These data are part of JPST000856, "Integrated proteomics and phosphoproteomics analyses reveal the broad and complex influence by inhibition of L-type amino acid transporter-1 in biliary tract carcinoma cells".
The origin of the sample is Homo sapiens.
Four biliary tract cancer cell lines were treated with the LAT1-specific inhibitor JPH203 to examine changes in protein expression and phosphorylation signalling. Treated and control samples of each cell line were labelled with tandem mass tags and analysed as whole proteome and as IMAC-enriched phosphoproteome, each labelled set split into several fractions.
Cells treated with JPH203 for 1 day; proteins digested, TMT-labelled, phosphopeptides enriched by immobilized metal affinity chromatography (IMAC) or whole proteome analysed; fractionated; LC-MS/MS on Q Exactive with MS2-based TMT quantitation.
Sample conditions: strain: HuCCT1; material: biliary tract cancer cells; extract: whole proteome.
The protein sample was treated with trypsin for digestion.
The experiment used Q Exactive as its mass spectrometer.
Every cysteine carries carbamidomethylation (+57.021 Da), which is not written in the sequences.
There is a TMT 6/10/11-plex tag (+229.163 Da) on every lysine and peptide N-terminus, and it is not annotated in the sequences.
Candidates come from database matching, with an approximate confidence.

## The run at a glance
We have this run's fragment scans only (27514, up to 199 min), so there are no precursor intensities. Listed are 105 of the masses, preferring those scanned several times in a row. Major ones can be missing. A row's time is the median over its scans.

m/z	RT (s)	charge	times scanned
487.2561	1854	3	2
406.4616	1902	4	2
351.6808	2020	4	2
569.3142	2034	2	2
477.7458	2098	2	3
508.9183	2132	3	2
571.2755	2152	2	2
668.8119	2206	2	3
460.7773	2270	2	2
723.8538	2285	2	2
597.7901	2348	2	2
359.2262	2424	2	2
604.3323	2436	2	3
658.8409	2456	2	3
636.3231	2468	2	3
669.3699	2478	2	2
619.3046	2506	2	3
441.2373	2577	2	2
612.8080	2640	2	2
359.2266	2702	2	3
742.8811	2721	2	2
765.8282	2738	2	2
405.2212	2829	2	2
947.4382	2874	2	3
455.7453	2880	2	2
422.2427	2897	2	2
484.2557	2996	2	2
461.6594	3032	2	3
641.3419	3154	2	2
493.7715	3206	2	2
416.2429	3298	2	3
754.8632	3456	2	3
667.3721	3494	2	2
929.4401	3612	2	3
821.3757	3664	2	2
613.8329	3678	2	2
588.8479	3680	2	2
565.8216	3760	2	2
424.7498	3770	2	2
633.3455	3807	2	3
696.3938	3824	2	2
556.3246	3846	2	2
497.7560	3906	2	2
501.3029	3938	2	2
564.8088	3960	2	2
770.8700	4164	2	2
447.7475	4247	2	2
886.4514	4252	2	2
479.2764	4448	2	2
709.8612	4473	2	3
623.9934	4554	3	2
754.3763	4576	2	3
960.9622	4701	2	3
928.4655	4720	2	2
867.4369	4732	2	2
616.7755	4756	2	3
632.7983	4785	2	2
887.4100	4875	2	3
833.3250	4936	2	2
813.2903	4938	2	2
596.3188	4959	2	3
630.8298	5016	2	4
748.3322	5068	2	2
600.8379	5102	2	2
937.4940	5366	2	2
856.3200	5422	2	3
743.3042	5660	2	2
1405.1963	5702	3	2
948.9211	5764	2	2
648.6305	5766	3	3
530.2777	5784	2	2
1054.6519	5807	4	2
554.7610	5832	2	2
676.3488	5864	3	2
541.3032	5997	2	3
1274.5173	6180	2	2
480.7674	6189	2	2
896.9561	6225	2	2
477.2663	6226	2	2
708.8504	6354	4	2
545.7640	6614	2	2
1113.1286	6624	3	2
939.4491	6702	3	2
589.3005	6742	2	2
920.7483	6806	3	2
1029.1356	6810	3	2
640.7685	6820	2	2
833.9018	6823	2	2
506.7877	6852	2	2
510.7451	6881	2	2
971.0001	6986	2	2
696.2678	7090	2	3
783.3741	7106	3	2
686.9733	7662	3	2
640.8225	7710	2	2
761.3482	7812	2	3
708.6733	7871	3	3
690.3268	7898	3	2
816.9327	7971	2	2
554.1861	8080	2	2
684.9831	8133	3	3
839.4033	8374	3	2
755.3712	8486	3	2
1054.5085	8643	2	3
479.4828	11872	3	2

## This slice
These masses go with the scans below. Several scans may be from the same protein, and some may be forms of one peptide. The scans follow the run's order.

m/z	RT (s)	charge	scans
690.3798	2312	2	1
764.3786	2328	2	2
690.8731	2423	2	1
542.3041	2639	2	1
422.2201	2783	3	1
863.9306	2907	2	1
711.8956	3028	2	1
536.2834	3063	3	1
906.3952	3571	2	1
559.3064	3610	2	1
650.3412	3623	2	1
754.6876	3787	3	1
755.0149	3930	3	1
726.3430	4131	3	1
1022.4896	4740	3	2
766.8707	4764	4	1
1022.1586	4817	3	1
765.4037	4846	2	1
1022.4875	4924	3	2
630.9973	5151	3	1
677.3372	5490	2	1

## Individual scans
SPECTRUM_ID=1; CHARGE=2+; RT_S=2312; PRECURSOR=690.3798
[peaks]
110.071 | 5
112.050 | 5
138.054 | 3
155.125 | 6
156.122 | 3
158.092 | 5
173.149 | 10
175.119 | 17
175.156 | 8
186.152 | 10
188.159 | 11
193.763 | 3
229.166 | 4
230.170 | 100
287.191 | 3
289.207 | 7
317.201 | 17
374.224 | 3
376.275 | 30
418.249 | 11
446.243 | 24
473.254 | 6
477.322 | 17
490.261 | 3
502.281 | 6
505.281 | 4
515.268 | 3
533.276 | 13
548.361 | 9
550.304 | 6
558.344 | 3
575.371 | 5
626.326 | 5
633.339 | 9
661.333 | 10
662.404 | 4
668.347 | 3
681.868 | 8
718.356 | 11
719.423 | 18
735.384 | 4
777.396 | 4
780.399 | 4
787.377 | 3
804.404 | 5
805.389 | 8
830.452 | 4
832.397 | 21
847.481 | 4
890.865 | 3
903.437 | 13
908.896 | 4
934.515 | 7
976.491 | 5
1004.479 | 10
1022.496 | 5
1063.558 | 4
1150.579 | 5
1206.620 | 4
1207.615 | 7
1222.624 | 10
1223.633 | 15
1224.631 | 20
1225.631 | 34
Putative peptide: SESQGNATK
Confidence: 99%
Source protein: Sister chromatid cohesion protein PDS5 homolog A (PDS5A, Q29RF7)
Peak labels: 230.170: tag ion; 289.207: a1; 317.201: b1; 376.275: y1; 418.249: a2; 446.243: b2; 477.322: y2; 505.281: a3; 515.268: b3-H2O; 533.276: b3; 548.361: y3; 633.339: a4; 661.333: b4; 662.404: y4; 681.868: p-NH3++; 718.356: b5; 719.423: y5; 804.404: a6; 830.452: y6-NH3; 832.397: b6; 847.481: y6; 903.437: b7; 934.515: y7; 976.491: a8; 1004.479: b8; 1063.558: y8

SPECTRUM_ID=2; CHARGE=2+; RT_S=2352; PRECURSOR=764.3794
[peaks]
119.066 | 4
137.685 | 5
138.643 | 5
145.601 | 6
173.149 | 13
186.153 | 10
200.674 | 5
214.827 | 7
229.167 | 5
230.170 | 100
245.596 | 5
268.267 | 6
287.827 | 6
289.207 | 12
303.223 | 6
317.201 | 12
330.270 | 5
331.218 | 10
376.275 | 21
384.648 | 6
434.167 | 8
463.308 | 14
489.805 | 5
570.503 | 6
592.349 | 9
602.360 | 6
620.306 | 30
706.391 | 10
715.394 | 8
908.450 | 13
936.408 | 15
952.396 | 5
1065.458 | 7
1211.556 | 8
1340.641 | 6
Putative peptide: SSTDSN(+0.98)NESK
Confidence: 80%
Other candidates: SSTDSNN(+0.98)ESK - 15%
Source protein: Carboxypeptidase D (CPD, O75976)
Peak labels for the leading candidate: 230.170: tag ion; 289.207: a1; 317.201: b1; 376.275: y1; 463.308: y2; 592.349: y3; 620.306: b4; 706.391: y4; 908.450: y6; 936.408: b7; 1065.458: b8; 1211.556: y9

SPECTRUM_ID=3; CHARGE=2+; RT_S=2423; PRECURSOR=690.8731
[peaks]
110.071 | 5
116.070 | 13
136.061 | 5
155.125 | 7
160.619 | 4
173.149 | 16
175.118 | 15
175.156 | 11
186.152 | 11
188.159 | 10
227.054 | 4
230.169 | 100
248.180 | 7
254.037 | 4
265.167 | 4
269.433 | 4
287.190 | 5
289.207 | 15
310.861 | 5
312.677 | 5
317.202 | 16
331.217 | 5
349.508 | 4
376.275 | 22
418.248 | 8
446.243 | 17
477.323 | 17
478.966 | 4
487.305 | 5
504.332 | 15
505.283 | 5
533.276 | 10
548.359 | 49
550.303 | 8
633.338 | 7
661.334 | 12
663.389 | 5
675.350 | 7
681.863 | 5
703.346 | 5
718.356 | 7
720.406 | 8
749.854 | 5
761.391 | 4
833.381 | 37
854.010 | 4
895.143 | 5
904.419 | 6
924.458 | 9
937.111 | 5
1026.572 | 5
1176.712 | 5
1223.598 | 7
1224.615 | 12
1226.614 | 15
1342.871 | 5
Relative to scan 1, this peptide measures about 0.99 Da heavier. Shared peaks include scan 1's b1, b2, b3, b4, b5, y1, y2 and y3. Moved by the same mass: scan 1's b6 to 833.381, b7 to 904.419, y4 to 663.389, y5 to 720.406.
Putative peptide: SESQGN(+0.98)ATK
Confidence: 99%
Source protein: Sister chromatid cohesion protein PDS5 homolog A (PDS5A, Q29RF7)
Peak labels: 230.169: tag ion; 289.207: a1; 317.202: b1; 376.275: y1; 418.248: a2; 446.243: b2; 477.323: y2; 505.283: a3; 533.276: b3; 548.359: y3; 633.338: a4; 661.334: b4; 663.389: y4; 681.863: p-H2O++; 718.356: b5; 720.406: y5; 833.381: b6; 904.419: b7

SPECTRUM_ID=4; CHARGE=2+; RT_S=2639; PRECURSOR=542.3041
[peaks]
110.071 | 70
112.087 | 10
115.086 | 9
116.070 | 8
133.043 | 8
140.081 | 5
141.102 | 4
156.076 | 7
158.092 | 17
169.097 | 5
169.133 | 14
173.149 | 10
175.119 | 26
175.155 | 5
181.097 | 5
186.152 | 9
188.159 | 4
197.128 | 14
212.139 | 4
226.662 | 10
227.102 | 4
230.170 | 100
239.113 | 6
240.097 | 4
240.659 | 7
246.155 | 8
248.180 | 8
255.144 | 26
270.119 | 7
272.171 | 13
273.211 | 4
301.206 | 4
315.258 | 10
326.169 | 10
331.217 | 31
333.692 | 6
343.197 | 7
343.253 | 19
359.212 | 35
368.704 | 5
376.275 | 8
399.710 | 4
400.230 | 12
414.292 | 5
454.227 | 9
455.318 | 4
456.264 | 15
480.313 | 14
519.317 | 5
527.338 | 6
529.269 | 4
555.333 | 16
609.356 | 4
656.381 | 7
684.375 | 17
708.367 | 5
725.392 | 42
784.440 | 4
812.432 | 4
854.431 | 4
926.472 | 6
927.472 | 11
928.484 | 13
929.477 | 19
Putative peptide: EPVEQPR
Confidence: 99%
Source protein: Msx2-interacting protein (SPEN, Q96T58)
Peak labels: 112.087: Imm-R-NH3; 158.092: y1-NH3; 175.119: y1; 230.170: tag ion; 255.144: y2-NH3; 272.171: y2; 326.169: int. PVE; 331.217: a1; 359.212: b1; 400.230: y3; 454.227: int. PVEQ; 456.264: b2; 527.338: a3; 529.269: y4; 555.333: b3; 656.381: a4; 684.375: b4; 708.367: y6-NH3; 725.392: y6; 784.440: a5; 812.432: b5

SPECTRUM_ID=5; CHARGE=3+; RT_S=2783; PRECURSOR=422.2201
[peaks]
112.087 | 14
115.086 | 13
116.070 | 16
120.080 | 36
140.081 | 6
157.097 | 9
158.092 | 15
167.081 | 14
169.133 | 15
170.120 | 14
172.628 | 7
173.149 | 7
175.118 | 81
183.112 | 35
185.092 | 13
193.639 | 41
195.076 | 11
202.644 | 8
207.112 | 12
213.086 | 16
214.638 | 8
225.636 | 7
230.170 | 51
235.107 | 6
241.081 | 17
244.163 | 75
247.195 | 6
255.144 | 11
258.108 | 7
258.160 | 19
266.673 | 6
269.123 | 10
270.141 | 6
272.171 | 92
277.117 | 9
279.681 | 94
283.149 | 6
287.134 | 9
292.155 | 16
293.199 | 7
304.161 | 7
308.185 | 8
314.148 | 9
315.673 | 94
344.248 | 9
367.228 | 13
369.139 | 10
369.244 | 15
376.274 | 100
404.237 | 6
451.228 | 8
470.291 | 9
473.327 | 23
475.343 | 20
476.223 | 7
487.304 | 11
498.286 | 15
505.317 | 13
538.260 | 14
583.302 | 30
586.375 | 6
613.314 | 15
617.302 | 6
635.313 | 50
Putative peptide: REDPSFER
Confidence: 99%
Source protein: SAFB-like transcription modulator (SLTM, Q9NWH9)
Peak labels: 112.087: Imm-R-NH3; 120.080: Imm-F; 158.092: y1-NH3; 175.118: y1; 193.639: b1++; 230.170: tag ion; 258.160: b2++; 287.134: y2-NH3; 304.161: y2; 315.673: b3++; 451.228: y3; 498.286: b2-NH3; 538.260: y4; 613.314: b3-NH3; 617.302: y5-H2O; 635.313: y5

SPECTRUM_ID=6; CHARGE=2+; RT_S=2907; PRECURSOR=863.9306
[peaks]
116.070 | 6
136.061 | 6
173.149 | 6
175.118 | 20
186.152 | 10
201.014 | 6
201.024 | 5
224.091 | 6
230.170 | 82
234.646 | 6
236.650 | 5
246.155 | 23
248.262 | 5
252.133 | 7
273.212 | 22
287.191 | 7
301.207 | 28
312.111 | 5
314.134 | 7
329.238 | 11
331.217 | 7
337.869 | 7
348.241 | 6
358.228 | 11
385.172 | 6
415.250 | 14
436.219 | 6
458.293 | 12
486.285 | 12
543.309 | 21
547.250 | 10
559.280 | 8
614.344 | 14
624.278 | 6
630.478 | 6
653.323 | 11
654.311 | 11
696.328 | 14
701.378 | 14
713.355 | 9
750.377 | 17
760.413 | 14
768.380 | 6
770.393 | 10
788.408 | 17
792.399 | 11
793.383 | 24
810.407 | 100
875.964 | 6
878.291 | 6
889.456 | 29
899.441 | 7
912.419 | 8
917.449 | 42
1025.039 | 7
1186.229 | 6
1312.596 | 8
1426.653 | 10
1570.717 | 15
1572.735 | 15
Putative peptide: AGGAGASSEPPGPSEAR
Confidence: 99%
Source protein: Refilin-A (RFLNA, Q6ZTI6)
Peak labels: 175.118: y1; 230.170: tag ion; 246.155: y2; 252.133: int. PPG; 273.212: a1; 301.207: b1; 314.134: int. SEP; 358.228: b2; 385.172: int. PSEA; 415.250: b3; 436.219: int. PPGPS; 458.293: a4; 486.285: b4; 543.309: b5; 559.280: y5; 614.344: b6; 696.328: y7-NH3; 701.378: b7; 713.355: y7; 760.413: a8; 770.393: b8-H2O; 788.408: b8; 792.399: y8-H2O; 793.383: y8-NH3; 810.407: y8; 889.456: a9; 899.441: b9-H2O; 917.449: b9; 1426.653: y16

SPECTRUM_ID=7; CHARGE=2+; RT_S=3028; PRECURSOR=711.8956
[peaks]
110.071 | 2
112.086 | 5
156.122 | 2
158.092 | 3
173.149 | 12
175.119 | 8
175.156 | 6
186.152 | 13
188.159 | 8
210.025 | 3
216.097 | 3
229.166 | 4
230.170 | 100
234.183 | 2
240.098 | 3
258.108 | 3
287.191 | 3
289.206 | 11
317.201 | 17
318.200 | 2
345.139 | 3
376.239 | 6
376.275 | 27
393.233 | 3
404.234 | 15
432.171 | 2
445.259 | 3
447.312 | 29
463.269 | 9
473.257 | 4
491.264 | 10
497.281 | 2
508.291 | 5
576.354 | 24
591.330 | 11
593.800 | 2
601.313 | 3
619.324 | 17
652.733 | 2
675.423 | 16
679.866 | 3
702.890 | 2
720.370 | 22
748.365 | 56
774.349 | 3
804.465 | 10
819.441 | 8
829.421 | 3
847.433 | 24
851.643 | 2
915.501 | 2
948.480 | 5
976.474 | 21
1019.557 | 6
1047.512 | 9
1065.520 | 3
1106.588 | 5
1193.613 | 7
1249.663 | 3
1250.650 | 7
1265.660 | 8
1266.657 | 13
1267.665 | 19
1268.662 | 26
Putative peptide: SSSQEVEAK
Confidence: 99%
Source protein: WD repeat-containing protein 75 (WDR75, Q8IWA0)
Peak labels: 216.097: int. SQ; 230.170: tag ion; 240.098: int. QE-H2O; 258.108: int. QE; 289.206: a1; 317.201: b1; 345.139: int. SQE; 376.239: a2; 376.275: y1; 404.234: b2; 432.171: int. SSQE; 447.312: y2; 463.269: a3; 473.257: b3-H2O; 491.264: b3; 576.354: y3; 591.330: a4; 601.313: b4-H2O; 619.324: b4; 675.423: y4; 702.890: p-H2O++; 720.370: a5; 748.365: b5; 804.465: y5; 819.441: a6; 829.421: b6-H2O; 847.433: b6; 915.501: y6-NH3; 948.480: a7; 976.474: b7; 1019.557: y7; 1047.512: b8; 1106.588: y8

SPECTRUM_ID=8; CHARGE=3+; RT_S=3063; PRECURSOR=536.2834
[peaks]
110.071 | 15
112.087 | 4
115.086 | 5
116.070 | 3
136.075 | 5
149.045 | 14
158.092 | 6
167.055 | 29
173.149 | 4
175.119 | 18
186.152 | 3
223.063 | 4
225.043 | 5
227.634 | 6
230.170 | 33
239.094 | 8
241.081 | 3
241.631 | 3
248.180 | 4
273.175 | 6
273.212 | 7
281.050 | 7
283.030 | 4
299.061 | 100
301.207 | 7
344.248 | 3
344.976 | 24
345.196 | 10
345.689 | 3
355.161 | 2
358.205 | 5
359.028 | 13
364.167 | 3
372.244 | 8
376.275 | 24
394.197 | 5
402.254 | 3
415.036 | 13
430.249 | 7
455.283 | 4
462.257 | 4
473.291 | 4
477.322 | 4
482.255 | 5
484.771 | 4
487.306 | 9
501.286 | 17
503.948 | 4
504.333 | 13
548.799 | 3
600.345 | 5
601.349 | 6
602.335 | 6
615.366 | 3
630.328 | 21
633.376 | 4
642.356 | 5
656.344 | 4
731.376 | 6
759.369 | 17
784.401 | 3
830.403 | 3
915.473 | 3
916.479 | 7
Putative peptide: AAEEEAGSEQK
Confidence: 99%
Source protein: Msx2-interacting protein (SPEN, Q96T58)
Peak labels: 230.170: tag ion; 273.212: a1; 301.207: b1; 344.248: a2; 372.244: b2; 376.275: y1; 473.291: a3; 487.306: y2-NH3; 501.286: b3; 504.333: y2; 602.335: a4; 615.366: y3-H2O; 630.328: b4; 633.376: y3; 731.376: a5; 759.369: b5; 830.403: b6

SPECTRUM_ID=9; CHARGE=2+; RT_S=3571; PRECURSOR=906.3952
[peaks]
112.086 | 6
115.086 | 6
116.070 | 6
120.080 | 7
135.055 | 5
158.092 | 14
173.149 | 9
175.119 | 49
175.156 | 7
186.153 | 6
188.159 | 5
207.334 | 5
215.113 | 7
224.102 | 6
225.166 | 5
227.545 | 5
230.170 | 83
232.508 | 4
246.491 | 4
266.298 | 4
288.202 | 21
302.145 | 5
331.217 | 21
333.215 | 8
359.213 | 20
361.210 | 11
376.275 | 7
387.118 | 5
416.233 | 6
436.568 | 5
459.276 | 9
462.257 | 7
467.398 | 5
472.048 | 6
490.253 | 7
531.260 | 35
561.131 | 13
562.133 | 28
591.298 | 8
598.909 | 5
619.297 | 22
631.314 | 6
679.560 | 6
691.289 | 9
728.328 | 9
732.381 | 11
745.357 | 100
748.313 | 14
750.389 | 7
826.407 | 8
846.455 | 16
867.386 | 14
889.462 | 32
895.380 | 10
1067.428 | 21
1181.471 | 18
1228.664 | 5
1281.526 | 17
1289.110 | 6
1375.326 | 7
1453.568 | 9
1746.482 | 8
Putative peptide: EGDCGFGDGGPSGASGR
Confidence: 99%
Source protein: Carboxypeptidase D (CPD, O75976)
Peak labels: 112.086: Imm-R-NH3; 120.080: Imm-F; 158.092: y1-NH3; 175.119: y1; 215.113: y2-NH3; 230.170: tag ion; 302.145: y3-NH3; 331.217: a1; 359.213: b1; 416.233: b2; 531.260: b3; 631.314: y7; 691.289: b4; 728.328: y9-NH3; 745.357: y9; 748.313: b5; 867.386: a6; 895.380: b6; 1067.428: b8; 1181.471: b10; 1281.526: y14; 1453.568: y16

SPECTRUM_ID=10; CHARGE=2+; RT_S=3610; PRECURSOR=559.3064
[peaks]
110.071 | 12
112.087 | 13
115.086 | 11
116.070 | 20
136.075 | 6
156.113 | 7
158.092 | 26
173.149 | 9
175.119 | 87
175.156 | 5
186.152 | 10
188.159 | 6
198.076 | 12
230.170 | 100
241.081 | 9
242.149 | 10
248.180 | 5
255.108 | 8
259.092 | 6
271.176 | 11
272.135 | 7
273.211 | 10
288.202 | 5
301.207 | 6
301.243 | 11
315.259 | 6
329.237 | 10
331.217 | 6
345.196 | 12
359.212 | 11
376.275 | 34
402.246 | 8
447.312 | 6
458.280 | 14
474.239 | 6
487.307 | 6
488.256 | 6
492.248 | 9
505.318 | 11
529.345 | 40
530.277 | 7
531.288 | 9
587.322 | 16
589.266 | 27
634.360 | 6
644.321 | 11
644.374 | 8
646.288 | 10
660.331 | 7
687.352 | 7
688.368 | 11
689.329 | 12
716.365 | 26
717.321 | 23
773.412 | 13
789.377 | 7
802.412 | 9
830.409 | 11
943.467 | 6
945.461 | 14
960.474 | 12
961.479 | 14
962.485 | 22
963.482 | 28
Putative peptide: VEEENIR
Confidence: 95%
Source protein: WD repeat-containing protein 75 (WDR75, Q8IWA0)
Peak labels: 112.087: Imm-R-NH3; 158.092: y1-NH3; 175.119: y1; 230.170: tag ion; 271.176: y2-NH3; 288.202: y2; 301.243: a1; 329.237: b1; 402.246: y3; 458.280: b2; 531.288: y4; 587.322: b3; 660.331: y5; 688.368: a4; 716.365: b4; 789.377: y6; 802.412: a5; 830.409: b5

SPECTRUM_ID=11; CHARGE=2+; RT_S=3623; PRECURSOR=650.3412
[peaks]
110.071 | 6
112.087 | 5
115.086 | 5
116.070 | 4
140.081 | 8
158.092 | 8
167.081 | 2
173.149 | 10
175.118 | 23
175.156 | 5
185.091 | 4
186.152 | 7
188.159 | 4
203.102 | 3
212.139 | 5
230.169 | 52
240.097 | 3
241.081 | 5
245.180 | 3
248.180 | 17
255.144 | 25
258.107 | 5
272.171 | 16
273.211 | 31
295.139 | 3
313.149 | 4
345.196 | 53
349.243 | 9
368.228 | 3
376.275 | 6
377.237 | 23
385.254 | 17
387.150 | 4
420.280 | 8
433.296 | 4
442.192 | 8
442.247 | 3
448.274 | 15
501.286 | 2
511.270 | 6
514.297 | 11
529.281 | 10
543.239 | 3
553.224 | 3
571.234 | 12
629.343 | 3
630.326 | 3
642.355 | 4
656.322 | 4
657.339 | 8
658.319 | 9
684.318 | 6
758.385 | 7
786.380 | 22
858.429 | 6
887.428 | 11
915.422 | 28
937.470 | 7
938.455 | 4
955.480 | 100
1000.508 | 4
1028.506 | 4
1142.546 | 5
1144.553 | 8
Putative peptide: DPSQ(+0.98)QELPR
Confidence: 85%
Other candidates: DPSQQ(+0.98)ELPR - 10%
Source protein: Fatty acid synthase (FASN, P49327)
Peak labels for the leading candidate: 112.087: Imm-R-NH3; 158.092: y1-NH3; 167.081: int. PS-H2O; 175.118: y1; 185.091: int. PS; 230.169: tag ion; 255.144: y2-NH3; 258.107: int. Q(+0.98)Q; 272.171: y2; 345.196: b1; 368.228: y3-NH3; 385.254: y3; 387.150: int. Q(+0.98)QE; 442.192: int. PSQ(+0.98)Q; 442.247: b2; 501.286: a3; 511.270: b3-H2O; 514.297: y4; 529.281: b3; 571.234: int. PSQ(+0.98)QE; 630.326: a4; 642.355: y5; 658.319: b4; 684.318: int. PSQ(+0.98)QEL; 758.385: a5; 786.380: b5; 858.429: y7; 887.428: a6; 915.422: b6; 937.470: y8-H2O; 938.455: y8-NH3; 955.480: y8; 1000.508: a7; 1028.506: b7

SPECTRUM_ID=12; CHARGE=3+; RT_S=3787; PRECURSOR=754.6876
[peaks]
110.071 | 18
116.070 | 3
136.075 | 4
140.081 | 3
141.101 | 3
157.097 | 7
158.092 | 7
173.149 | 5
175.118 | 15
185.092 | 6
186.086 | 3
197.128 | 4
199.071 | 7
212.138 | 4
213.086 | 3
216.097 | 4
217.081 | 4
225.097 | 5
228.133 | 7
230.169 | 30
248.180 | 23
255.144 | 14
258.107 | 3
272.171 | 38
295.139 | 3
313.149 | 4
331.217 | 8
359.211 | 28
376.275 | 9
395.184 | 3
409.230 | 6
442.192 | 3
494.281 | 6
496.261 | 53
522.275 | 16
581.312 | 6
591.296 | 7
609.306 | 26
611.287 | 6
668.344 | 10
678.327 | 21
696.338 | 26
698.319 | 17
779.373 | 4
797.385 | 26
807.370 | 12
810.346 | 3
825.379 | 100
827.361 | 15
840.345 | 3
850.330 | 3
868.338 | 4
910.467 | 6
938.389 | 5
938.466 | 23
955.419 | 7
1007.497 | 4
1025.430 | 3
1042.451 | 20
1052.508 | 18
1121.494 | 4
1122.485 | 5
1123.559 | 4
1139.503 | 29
Putative peptide: EYSSELNAPSQESDSHPR
Confidence: 99%
Source protein: RNA-binding protein 25 (RBM25, P49756)
Peak labels: 110.071: Imm-H; 136.075: Imm-Y; 157.097: int. PS-CO; 158.092: y1-NH3; 175.118: y1; 185.092: int. PS; 186.086: int. NA; 199.071: int. SE-H2O; 216.097: int. SQ; 217.081: int. SE; 225.097: int. SH; 228.133: int. LN; 230.169: tag ion; 255.144: y2-NH3; 258.107: int. QE; 272.171: y2; 295.139: int. PSQ-H2O; 313.149: int. PSQ; 331.217: a1; 359.211: b1; 409.230: y3; 442.192: int. PSQE; 494.281: a2; 496.261: y4; 522.275: b2; 581.312: a3; 591.296: b3-H2O; 609.306: b3; 611.287: y5; 668.344: a4; 678.327: b4-H2O; 696.338: b4; 698.319: y6; 797.385: a5; 807.370: b5-H2O; 825.379: b5; 827.361: y7; 910.467: a6; 938.389: y8-NH3; 938.466: b6; 955.419: y8; 1025.430: y9-NH3; 1042.451: y9; 1052.508: b7; 1121.494: y10-H2O; 1122.485: y10-NH3; 1139.503: y10

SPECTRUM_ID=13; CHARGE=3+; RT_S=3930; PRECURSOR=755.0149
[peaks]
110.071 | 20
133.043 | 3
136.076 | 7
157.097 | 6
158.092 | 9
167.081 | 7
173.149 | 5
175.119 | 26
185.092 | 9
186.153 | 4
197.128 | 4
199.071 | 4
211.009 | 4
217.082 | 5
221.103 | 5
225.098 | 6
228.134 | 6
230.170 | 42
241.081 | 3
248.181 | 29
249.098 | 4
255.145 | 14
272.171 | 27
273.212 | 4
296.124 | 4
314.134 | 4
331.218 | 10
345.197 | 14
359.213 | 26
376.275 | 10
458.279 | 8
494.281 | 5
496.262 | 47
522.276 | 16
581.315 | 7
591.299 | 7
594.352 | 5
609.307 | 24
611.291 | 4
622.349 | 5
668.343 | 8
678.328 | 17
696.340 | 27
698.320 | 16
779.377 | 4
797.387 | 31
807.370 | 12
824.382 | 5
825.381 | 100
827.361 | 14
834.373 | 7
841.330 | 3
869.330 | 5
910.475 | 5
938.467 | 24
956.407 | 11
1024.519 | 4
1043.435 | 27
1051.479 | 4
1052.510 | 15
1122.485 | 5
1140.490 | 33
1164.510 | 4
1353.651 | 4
Relative to scan 12, this peptide measures about 0.98 Da heavier. Shared peaks include scan 12's b6, b7, y1, y2, y4, y5, y6 and y7. Shifted by that mass: that scan's y8 to 956.407, y9 to 1043.435, y10 to 1140.490.
Putative peptide: EYSSELNAPSQ(+0.98)ESDSHPR
Confidence: 99%
Source protein: RNA-binding protein 25 (RBM25, P49756)
Peak labels: 110.071: Imm-H; 136.076: Imm-Y; 157.097: int. PS-CO; 158.092: y1-NH3; 167.081: int. PS-H2O; 175.119: y1; 185.092: int. PS; 199.071: int. SE-H2O; 217.082: int. SE; 225.098: int. SH; 228.134: int. LN; 230.170: tag ion; 255.145: y2-NH3; 272.171: y2; 296.124: int. PSQ(+0.98)-H2O; 314.134: int. PSQ(+0.98); 331.218: a1; 359.213: b1; 494.281: a2; 496.262: y4; 522.276: b2; 581.315: a3; 591.299: b3-H2O; 609.307: b3; 611.291: y5; 668.343: a4; 678.328: b4-H2O; 696.340: b4; 698.320: y6; 797.387: a5; 807.370: b5-H2O; 825.381: b5; 827.361: y7; 910.475: a6; 938.467: b6; 956.407: y8; 1024.519: a7; 1043.435: y9; 1052.510: b7; 1122.485: y10-H2O; 1140.490: y10

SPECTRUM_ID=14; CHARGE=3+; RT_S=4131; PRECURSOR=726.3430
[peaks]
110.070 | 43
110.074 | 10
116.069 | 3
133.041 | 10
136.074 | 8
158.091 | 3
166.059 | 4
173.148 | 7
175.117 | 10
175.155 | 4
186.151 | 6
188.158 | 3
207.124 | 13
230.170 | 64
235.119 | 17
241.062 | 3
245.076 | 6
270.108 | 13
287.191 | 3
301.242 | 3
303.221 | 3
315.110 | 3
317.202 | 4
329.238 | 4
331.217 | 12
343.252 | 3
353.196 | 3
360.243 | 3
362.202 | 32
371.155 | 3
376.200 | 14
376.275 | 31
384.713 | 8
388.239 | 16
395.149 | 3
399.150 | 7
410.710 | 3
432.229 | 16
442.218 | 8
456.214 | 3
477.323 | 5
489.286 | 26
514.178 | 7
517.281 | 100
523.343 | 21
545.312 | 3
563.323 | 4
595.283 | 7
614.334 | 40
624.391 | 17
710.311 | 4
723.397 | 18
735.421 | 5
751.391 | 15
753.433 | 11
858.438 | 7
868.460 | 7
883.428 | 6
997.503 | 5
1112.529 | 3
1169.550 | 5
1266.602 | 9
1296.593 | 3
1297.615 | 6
Putative peptide: TGEPHCPGDEDETFK
Confidence: 99%
Source protein: Carboxypeptidase D (CPD, O75976)
Peak labels: 110.070: Imm-H; 133.041: Imm-C(cam); 207.124: int. PH-CO; 230.170: tag ion; 235.119: int. PH; 245.076: int. DE; 270.108: int. PGD; 303.221: a1; 315.110: int. CPG; 331.217: b1; 360.243: a2; 376.200: b5++; 376.275: y1; 388.239: b2; 395.149: int. PHC; 399.150: int. PGDE; 456.214: b6++; 489.286: a3; 514.178: int. PGDED; 517.281: b3; 523.343: y2; 614.334: b4; 624.391: y3; 723.397: a5; 735.421: y4-H2O; 751.391: b5; 753.433: y4; 868.460: y5; 997.503: y6; 1112.529: y7; 1169.550: y8; 1266.602: y9

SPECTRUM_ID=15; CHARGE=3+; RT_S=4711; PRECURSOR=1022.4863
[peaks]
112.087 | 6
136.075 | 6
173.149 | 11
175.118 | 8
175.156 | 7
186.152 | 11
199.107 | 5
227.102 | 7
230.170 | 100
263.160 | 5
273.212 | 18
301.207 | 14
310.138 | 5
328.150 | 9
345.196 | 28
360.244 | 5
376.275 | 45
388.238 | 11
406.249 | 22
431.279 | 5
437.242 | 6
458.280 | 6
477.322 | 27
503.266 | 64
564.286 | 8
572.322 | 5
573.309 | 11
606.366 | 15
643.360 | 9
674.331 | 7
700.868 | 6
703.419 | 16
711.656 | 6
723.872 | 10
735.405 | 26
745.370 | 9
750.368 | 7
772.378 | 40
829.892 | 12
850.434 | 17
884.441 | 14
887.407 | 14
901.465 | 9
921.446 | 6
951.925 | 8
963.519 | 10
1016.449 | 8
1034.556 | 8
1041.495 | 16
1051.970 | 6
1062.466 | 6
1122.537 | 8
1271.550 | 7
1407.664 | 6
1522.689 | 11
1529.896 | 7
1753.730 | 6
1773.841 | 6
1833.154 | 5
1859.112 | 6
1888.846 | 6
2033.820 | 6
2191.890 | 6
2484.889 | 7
Putative peptide: ASN(+0.98)GNARPETVTN(+0.98)DDEEALDEETK
Confidence: 98%
Source protein: RNA-binding protein 25 (RBM25, P49756)
Peak labels: 112.087: Imm-R-NH3; 199.107: int. PE-CO; 227.102: int. PE; 230.170: tag ion; 273.212: a1; 301.207: b1; 310.138: int. PET-H2O; 328.150: int. PET; 360.244: a2; 376.275: y1; 388.238: b2; 477.322: y2; 503.266: b3; 564.286: b9++; 606.366: y3; 674.331: b5; 735.405: y4; 745.370: b6; 772.378: b13++; 829.892: b14++; 850.434: y5; 884.441: b7-NH3; 887.407: b15++; 901.465: b7; 951.925: b16++; 963.519: y6; 1016.449: b17++; 1034.556: y7; 1051.970: b18++; 1407.664: y10; 1522.689: y11

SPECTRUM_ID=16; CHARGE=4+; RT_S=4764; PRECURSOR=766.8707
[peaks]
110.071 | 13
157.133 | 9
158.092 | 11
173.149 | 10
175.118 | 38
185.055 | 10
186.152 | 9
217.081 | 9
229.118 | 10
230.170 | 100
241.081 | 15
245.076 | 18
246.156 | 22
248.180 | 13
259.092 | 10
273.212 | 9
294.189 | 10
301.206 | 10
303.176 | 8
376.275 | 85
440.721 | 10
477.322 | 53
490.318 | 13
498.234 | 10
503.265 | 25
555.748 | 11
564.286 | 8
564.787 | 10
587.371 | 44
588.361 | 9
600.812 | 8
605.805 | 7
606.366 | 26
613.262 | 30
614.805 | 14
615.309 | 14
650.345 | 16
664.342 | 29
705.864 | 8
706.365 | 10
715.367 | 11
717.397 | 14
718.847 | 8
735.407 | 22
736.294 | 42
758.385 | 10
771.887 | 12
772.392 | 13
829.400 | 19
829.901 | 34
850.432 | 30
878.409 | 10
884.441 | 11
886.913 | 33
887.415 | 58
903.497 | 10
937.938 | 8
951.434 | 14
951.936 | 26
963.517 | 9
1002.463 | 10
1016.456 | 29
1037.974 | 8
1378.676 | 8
Compared with scan 15, this peptide measures about 0.98 Da lighter. Shared peaks include that scan's b3, b9++, y1, y2, y3, y4, y5 and y6. Shifted by that mass, divided by the ion's charge: that scan's b13++ to 771.887, b14++ to 829.400, b15++ to 886.913, b16++ to 951.434.
Putative peptide: ASN(+0.98)GNARPETVTNDDEEALDEETK
Confidence: 95%
Source protein: RNA-binding protein 25 (RBM25, P49756)
Peak labels: 230.170: tag ion; 273.212: a1; 301.206: b1; 376.275: y1; 477.322: y2; 503.265: b3; 564.286: b9++; 564.787: b9++ M+1; 605.805: b10-H2O++; 606.366: y3; 614.805: b10++; 615.309: b10++ M+1; 664.342: b11++; 705.864: b12-H2O++; 706.365: b12-H2O++ M+1; 717.397: y4-H2O; 735.407: y4; 771.887: b13++; 772.392: b13++ M+1; 829.400: b14++; 829.901: b14++ M+1; 850.432: y5; 884.441: b7-NH3; 886.913: b15++; 887.415: b15++ M+1; 951.434: b16++; 951.936: b16++ M+1; 963.517: y6

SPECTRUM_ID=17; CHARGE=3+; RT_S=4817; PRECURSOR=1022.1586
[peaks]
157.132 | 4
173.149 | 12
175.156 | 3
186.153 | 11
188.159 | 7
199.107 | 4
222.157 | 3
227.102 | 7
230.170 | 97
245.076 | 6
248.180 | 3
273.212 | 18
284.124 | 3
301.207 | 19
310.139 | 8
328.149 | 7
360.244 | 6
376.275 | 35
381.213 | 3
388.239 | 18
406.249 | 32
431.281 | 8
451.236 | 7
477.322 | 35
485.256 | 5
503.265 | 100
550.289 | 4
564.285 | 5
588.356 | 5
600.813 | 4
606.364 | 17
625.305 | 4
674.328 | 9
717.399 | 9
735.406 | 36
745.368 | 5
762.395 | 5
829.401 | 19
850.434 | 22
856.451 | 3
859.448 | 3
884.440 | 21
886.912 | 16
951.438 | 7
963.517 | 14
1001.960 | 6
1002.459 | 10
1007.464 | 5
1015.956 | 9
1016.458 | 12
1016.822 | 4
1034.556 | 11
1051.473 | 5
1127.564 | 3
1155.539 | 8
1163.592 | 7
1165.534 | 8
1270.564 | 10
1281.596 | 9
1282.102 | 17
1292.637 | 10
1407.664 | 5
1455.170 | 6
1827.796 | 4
The same neutral mass as scan 16, at another charge. Shared peaks include scan 16's b15++, b16++, y1, y2, y3, y4, y5 and y6.
Putative peptide: ASN(+0.98)GNARPETVTNDDEEALDEETK
Confidence: 99%
Source protein: RNA-binding protein 25 (RBM25, P49756)
Peak labels: 199.107: int. PE-CO; 227.102: int. PE; 230.170: tag ion; 245.076: int. DE; 273.212: a1; 301.207: b1; 310.139: int. PET-H2O; 328.149: int. PET; 360.244: a2; 376.275: y1; 388.239: b2; 451.236: b7++; 477.322: y2; 485.256: b3-H2O; 503.265: b3; 564.285: b9++; 588.356: y3-H2O; 606.364: y3; 674.328: b5; 717.399: y4-H2O; 735.406: y4; 745.368: b6; 829.401: b14++; 850.434: y5; 884.440: b7-NH3; 886.912: b15++; 951.438: b16++; 963.517: y6; 1015.956: b17++; 1016.458: b17++ M+1; 1034.556: y7; 1051.473: b18++; 1127.564: b9; 1163.592: y8; 1165.534: b20++; 1281.596: y21++; 1282.102: y21++ M+1; 1292.637: y9; 1407.664: y10

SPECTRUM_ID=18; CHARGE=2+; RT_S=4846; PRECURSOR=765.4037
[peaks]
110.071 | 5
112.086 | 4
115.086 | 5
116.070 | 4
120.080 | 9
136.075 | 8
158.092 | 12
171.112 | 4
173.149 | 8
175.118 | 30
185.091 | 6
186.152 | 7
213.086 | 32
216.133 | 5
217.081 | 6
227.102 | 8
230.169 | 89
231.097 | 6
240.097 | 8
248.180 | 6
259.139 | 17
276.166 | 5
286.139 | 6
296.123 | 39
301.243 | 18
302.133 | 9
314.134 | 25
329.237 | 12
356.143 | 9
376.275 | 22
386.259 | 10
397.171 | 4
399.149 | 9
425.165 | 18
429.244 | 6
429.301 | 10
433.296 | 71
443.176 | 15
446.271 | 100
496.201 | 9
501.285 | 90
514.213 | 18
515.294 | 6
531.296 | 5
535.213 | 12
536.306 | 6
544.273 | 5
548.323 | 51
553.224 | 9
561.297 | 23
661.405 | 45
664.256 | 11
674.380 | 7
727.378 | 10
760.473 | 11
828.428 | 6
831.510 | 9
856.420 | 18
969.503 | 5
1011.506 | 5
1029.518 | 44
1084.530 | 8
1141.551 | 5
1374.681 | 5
Putative peptide: VGDPQ(+0.98)ELN(+0.98)GITR
Confidence: 98%
Source protein: Fatty acid synthase (FASN, P49327)
Peak labels: 112.086: Imm-R-NH3; 158.092: y1-NH3; 175.118: y1; 230.169: tag ion; 259.139: y2-NH3; 276.166: y2; 286.139: int. LN(+0.98)G; 301.243: a1; 329.237: b1; 356.143: int. PQ(+0.98)E; 386.259: b2; 399.149: int. GDPQ(+0.98); 429.244: y4-NH3; 446.271: y4; 501.285: b3; 544.273: y5-NH3; 561.297: y5; 674.380: y6; 727.378: b5; 828.428: a6; 856.420: b6; 969.503: b7; 1011.506: y9-H2O; 1029.518: y9; 1084.530: b8; 1141.551: b9

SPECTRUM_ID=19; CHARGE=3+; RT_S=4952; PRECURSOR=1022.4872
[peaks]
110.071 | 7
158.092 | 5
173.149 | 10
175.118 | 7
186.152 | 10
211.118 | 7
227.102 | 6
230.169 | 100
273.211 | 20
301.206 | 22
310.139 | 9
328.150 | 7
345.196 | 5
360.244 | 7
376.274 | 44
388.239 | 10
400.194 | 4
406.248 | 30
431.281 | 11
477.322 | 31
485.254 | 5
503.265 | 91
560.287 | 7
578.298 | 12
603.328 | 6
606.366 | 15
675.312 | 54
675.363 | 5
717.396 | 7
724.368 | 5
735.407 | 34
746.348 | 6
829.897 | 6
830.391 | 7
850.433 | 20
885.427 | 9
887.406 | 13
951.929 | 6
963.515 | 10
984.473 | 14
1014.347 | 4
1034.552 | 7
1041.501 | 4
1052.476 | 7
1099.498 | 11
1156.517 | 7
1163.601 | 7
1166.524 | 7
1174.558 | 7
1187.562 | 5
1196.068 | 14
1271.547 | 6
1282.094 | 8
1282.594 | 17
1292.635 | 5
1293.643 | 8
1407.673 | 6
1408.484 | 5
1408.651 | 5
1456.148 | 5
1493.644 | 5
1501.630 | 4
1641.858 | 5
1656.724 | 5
The same precursor as scan 15, but 4 min later. A modification may sit on another residue here, which would move the fragments between the two sites. Shared peaks include that scan's y1, y2, y3, y4, y5, y6, y7 and y10.
Putative peptide: ASN(+0.98)GN(+0.98)ARPETVTNDDEEALDEETK
Confidence: 99%
Source protein: RNA-binding protein 25 (RBM25, P49756)
Peak labels: 227.102: int. PE; 230.169: tag ion; 273.211: a1; 301.206: b1; 310.139: int. PET-H2O; 328.150: int. PET; 360.244: a2; 376.274: y1; 388.239: b2; 400.194: int. GN(+0.98)AR; 477.322: y2; 485.254: b3-H2O; 503.265: b3; 560.287: b4; 606.366: y3; 675.312: b5; 717.396: y4-H2O; 735.407: y4; 746.348: b6; 829.897: b14++; 830.391: b14++ M+1; 850.433: y5; 885.427: b7-NH3; 887.406: b15++; 951.929: b16++; 963.515: y6; 1034.552: y7; 1099.498: b19-H2O++; 1163.601: y8; 1187.562: y19-NH3++; 1196.068: y19++; 1282.094: y21++; 1282.594: y21++ M+1; 1292.635: y9; 1293.643: y9 M+1; 1407.673: y10

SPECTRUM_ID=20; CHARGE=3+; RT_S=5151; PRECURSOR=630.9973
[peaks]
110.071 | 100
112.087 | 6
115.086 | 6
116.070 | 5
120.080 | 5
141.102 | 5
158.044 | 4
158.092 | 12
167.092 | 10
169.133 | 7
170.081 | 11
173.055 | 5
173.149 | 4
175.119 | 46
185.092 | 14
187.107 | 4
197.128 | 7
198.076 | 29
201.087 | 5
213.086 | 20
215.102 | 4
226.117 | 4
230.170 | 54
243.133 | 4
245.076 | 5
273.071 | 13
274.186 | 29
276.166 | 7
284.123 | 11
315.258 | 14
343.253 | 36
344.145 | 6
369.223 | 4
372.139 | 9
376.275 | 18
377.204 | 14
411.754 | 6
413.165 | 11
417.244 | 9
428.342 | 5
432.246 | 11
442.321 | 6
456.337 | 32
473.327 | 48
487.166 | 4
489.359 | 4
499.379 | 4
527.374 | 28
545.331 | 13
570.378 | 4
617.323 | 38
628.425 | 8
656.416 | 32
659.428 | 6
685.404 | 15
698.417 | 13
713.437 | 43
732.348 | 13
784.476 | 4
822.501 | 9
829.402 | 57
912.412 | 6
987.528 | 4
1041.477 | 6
Putative peptide: LLAEGHPDPDAELQ(+0.98)R
Confidence: 98%
Source protein: RNA-binding protein 25 (RBM25, P49756)
Peak labels: 110.071: Imm-H; 112.087: Imm-R-NH3; 158.092: y1-NH3; 175.119: y1; 185.092: int. PD-CO; 201.087: int. AE; 213.086: int. PD; 230.170: tag ion; 243.133: int. EL; 284.123: int. PDA; 315.258: a1; 343.253: b1; 413.165: int. PDAE; 417.244: y3; 428.342: a2; 456.337: b2; 499.379: a3; 527.374: b3; 617.323: y5; 628.425: a4; 656.416: b4; 713.437: b5; 732.348: y6; 829.402: y7; 1041.477: y9

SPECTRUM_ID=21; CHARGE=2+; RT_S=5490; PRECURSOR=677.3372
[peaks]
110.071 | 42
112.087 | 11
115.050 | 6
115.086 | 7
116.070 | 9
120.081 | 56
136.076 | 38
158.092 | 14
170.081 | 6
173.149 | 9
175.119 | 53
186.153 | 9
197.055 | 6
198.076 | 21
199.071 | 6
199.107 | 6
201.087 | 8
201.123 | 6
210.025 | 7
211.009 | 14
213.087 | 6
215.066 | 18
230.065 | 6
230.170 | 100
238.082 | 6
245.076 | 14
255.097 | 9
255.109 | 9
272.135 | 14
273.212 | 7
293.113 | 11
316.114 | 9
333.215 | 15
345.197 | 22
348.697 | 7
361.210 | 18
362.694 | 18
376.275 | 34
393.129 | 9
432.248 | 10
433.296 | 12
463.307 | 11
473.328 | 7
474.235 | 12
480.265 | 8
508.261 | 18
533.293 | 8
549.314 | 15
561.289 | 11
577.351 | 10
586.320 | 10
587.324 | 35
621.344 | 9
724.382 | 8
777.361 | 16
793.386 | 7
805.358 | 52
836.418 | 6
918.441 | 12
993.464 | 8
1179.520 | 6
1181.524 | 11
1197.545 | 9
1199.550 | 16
Putative peptide: MAEDELFNR
Confidence: 99%
Source protein: Nuclear pore complex protein Nup107 (NUP107, P57740)
Peak labels: 112.087: Imm-R-NH3; 120.081: Imm-F; 158.092: y1-NH3; 175.119: y1; 230.170: tag ion; 272.135: y2-NH3; 316.114: int. AED; 333.215: a1; 361.210: b1; 432.248: b2; 533.293: a3; 549.314: y4; 561.289: b3; 777.361: a5; 793.386: y6; 805.358: b5; 918.441: b6; 993.464: y8

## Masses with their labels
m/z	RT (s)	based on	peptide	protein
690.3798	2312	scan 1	SESQGNATK	PDS5A
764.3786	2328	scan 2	SSTDSN(+0.98)NESK (site uncertain)	CPD
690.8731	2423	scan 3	SESQGN(+0.98)ATK	PDS5A
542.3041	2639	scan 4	EPVEQPR	SPEN
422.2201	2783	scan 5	REDPSFER	SLTM
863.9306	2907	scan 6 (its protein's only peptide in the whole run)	AGGAGASSEPPGPSEAR	RFLNA (rests on one peptide)
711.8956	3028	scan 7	SSSQEVEAK	WDR75
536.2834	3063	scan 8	AAEEEAGSEQK	SPEN
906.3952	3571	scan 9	EGDCGFGDGGPSGASGR	CPD
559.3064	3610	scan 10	VEEENIR	WDR75
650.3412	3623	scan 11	DPSQ(+0.98)QELPR (site uncertain)	FASN
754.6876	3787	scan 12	EYSSELNAPSQESDSHPR	RBM25
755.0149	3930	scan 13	EYSSELNAPSQ(+0.98)ESDSHPR	RBM25
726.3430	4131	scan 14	TGEPHCPGDEDETFK	CPD
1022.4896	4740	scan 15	ASN(+0.98)GNARPETVTN(+0.98)DDEEALDEETK	RBM25
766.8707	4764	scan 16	ASN(+0.98)GNARPETVTNDDEEALDEETK	RBM25
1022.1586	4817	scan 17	ASN(+0.98)GNARPETVTNDDEEALDEETK	RBM25
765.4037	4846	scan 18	VGDPQ(+0.98)ELN(+0.98)GITR	FASN
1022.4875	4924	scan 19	ASN(+0.98)GN(+0.98)ARPETVTNDDEEALDEETK	RBM25
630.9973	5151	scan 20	LLAEGHPDPDAELQ(+0.98)R	RBM25
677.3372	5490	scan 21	MAEDELFNR	NUP107

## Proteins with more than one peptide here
- Scans 2, 9 and 14: 3 peptides of Carboxypeptidase D (CPD, O75976). These scans cover residues 192-208, 304-318 and 873-882 of its 1380 residues.
- Scans 4 and 8: 2 peptides of Msx2-interacting protein (SPEN, Q96T58). These scans cover residues 1922-1928 and 2032-2042 of its 3664 residues.
- Scans 7 and 10: 2 peptides of WD repeat-containing protein 75 (WDR75, Q8IWA0). These scans cover residues 2-8 and 137-145 of its 830 residues.
- Scans 11 and 18: 2 peptides of Fatty acid synthase (FASN, P49327). These scans cover residues 299-310 and 1172-1180 of its 2511 residues.
- Scans 12, 13, 15, 16, 17, 19 and 20: 3 peptides of RNA-binding protein 25 (RBM25, P49756). These scans cover residues 178-201, 217-234 and 550-564 of its 843 residues.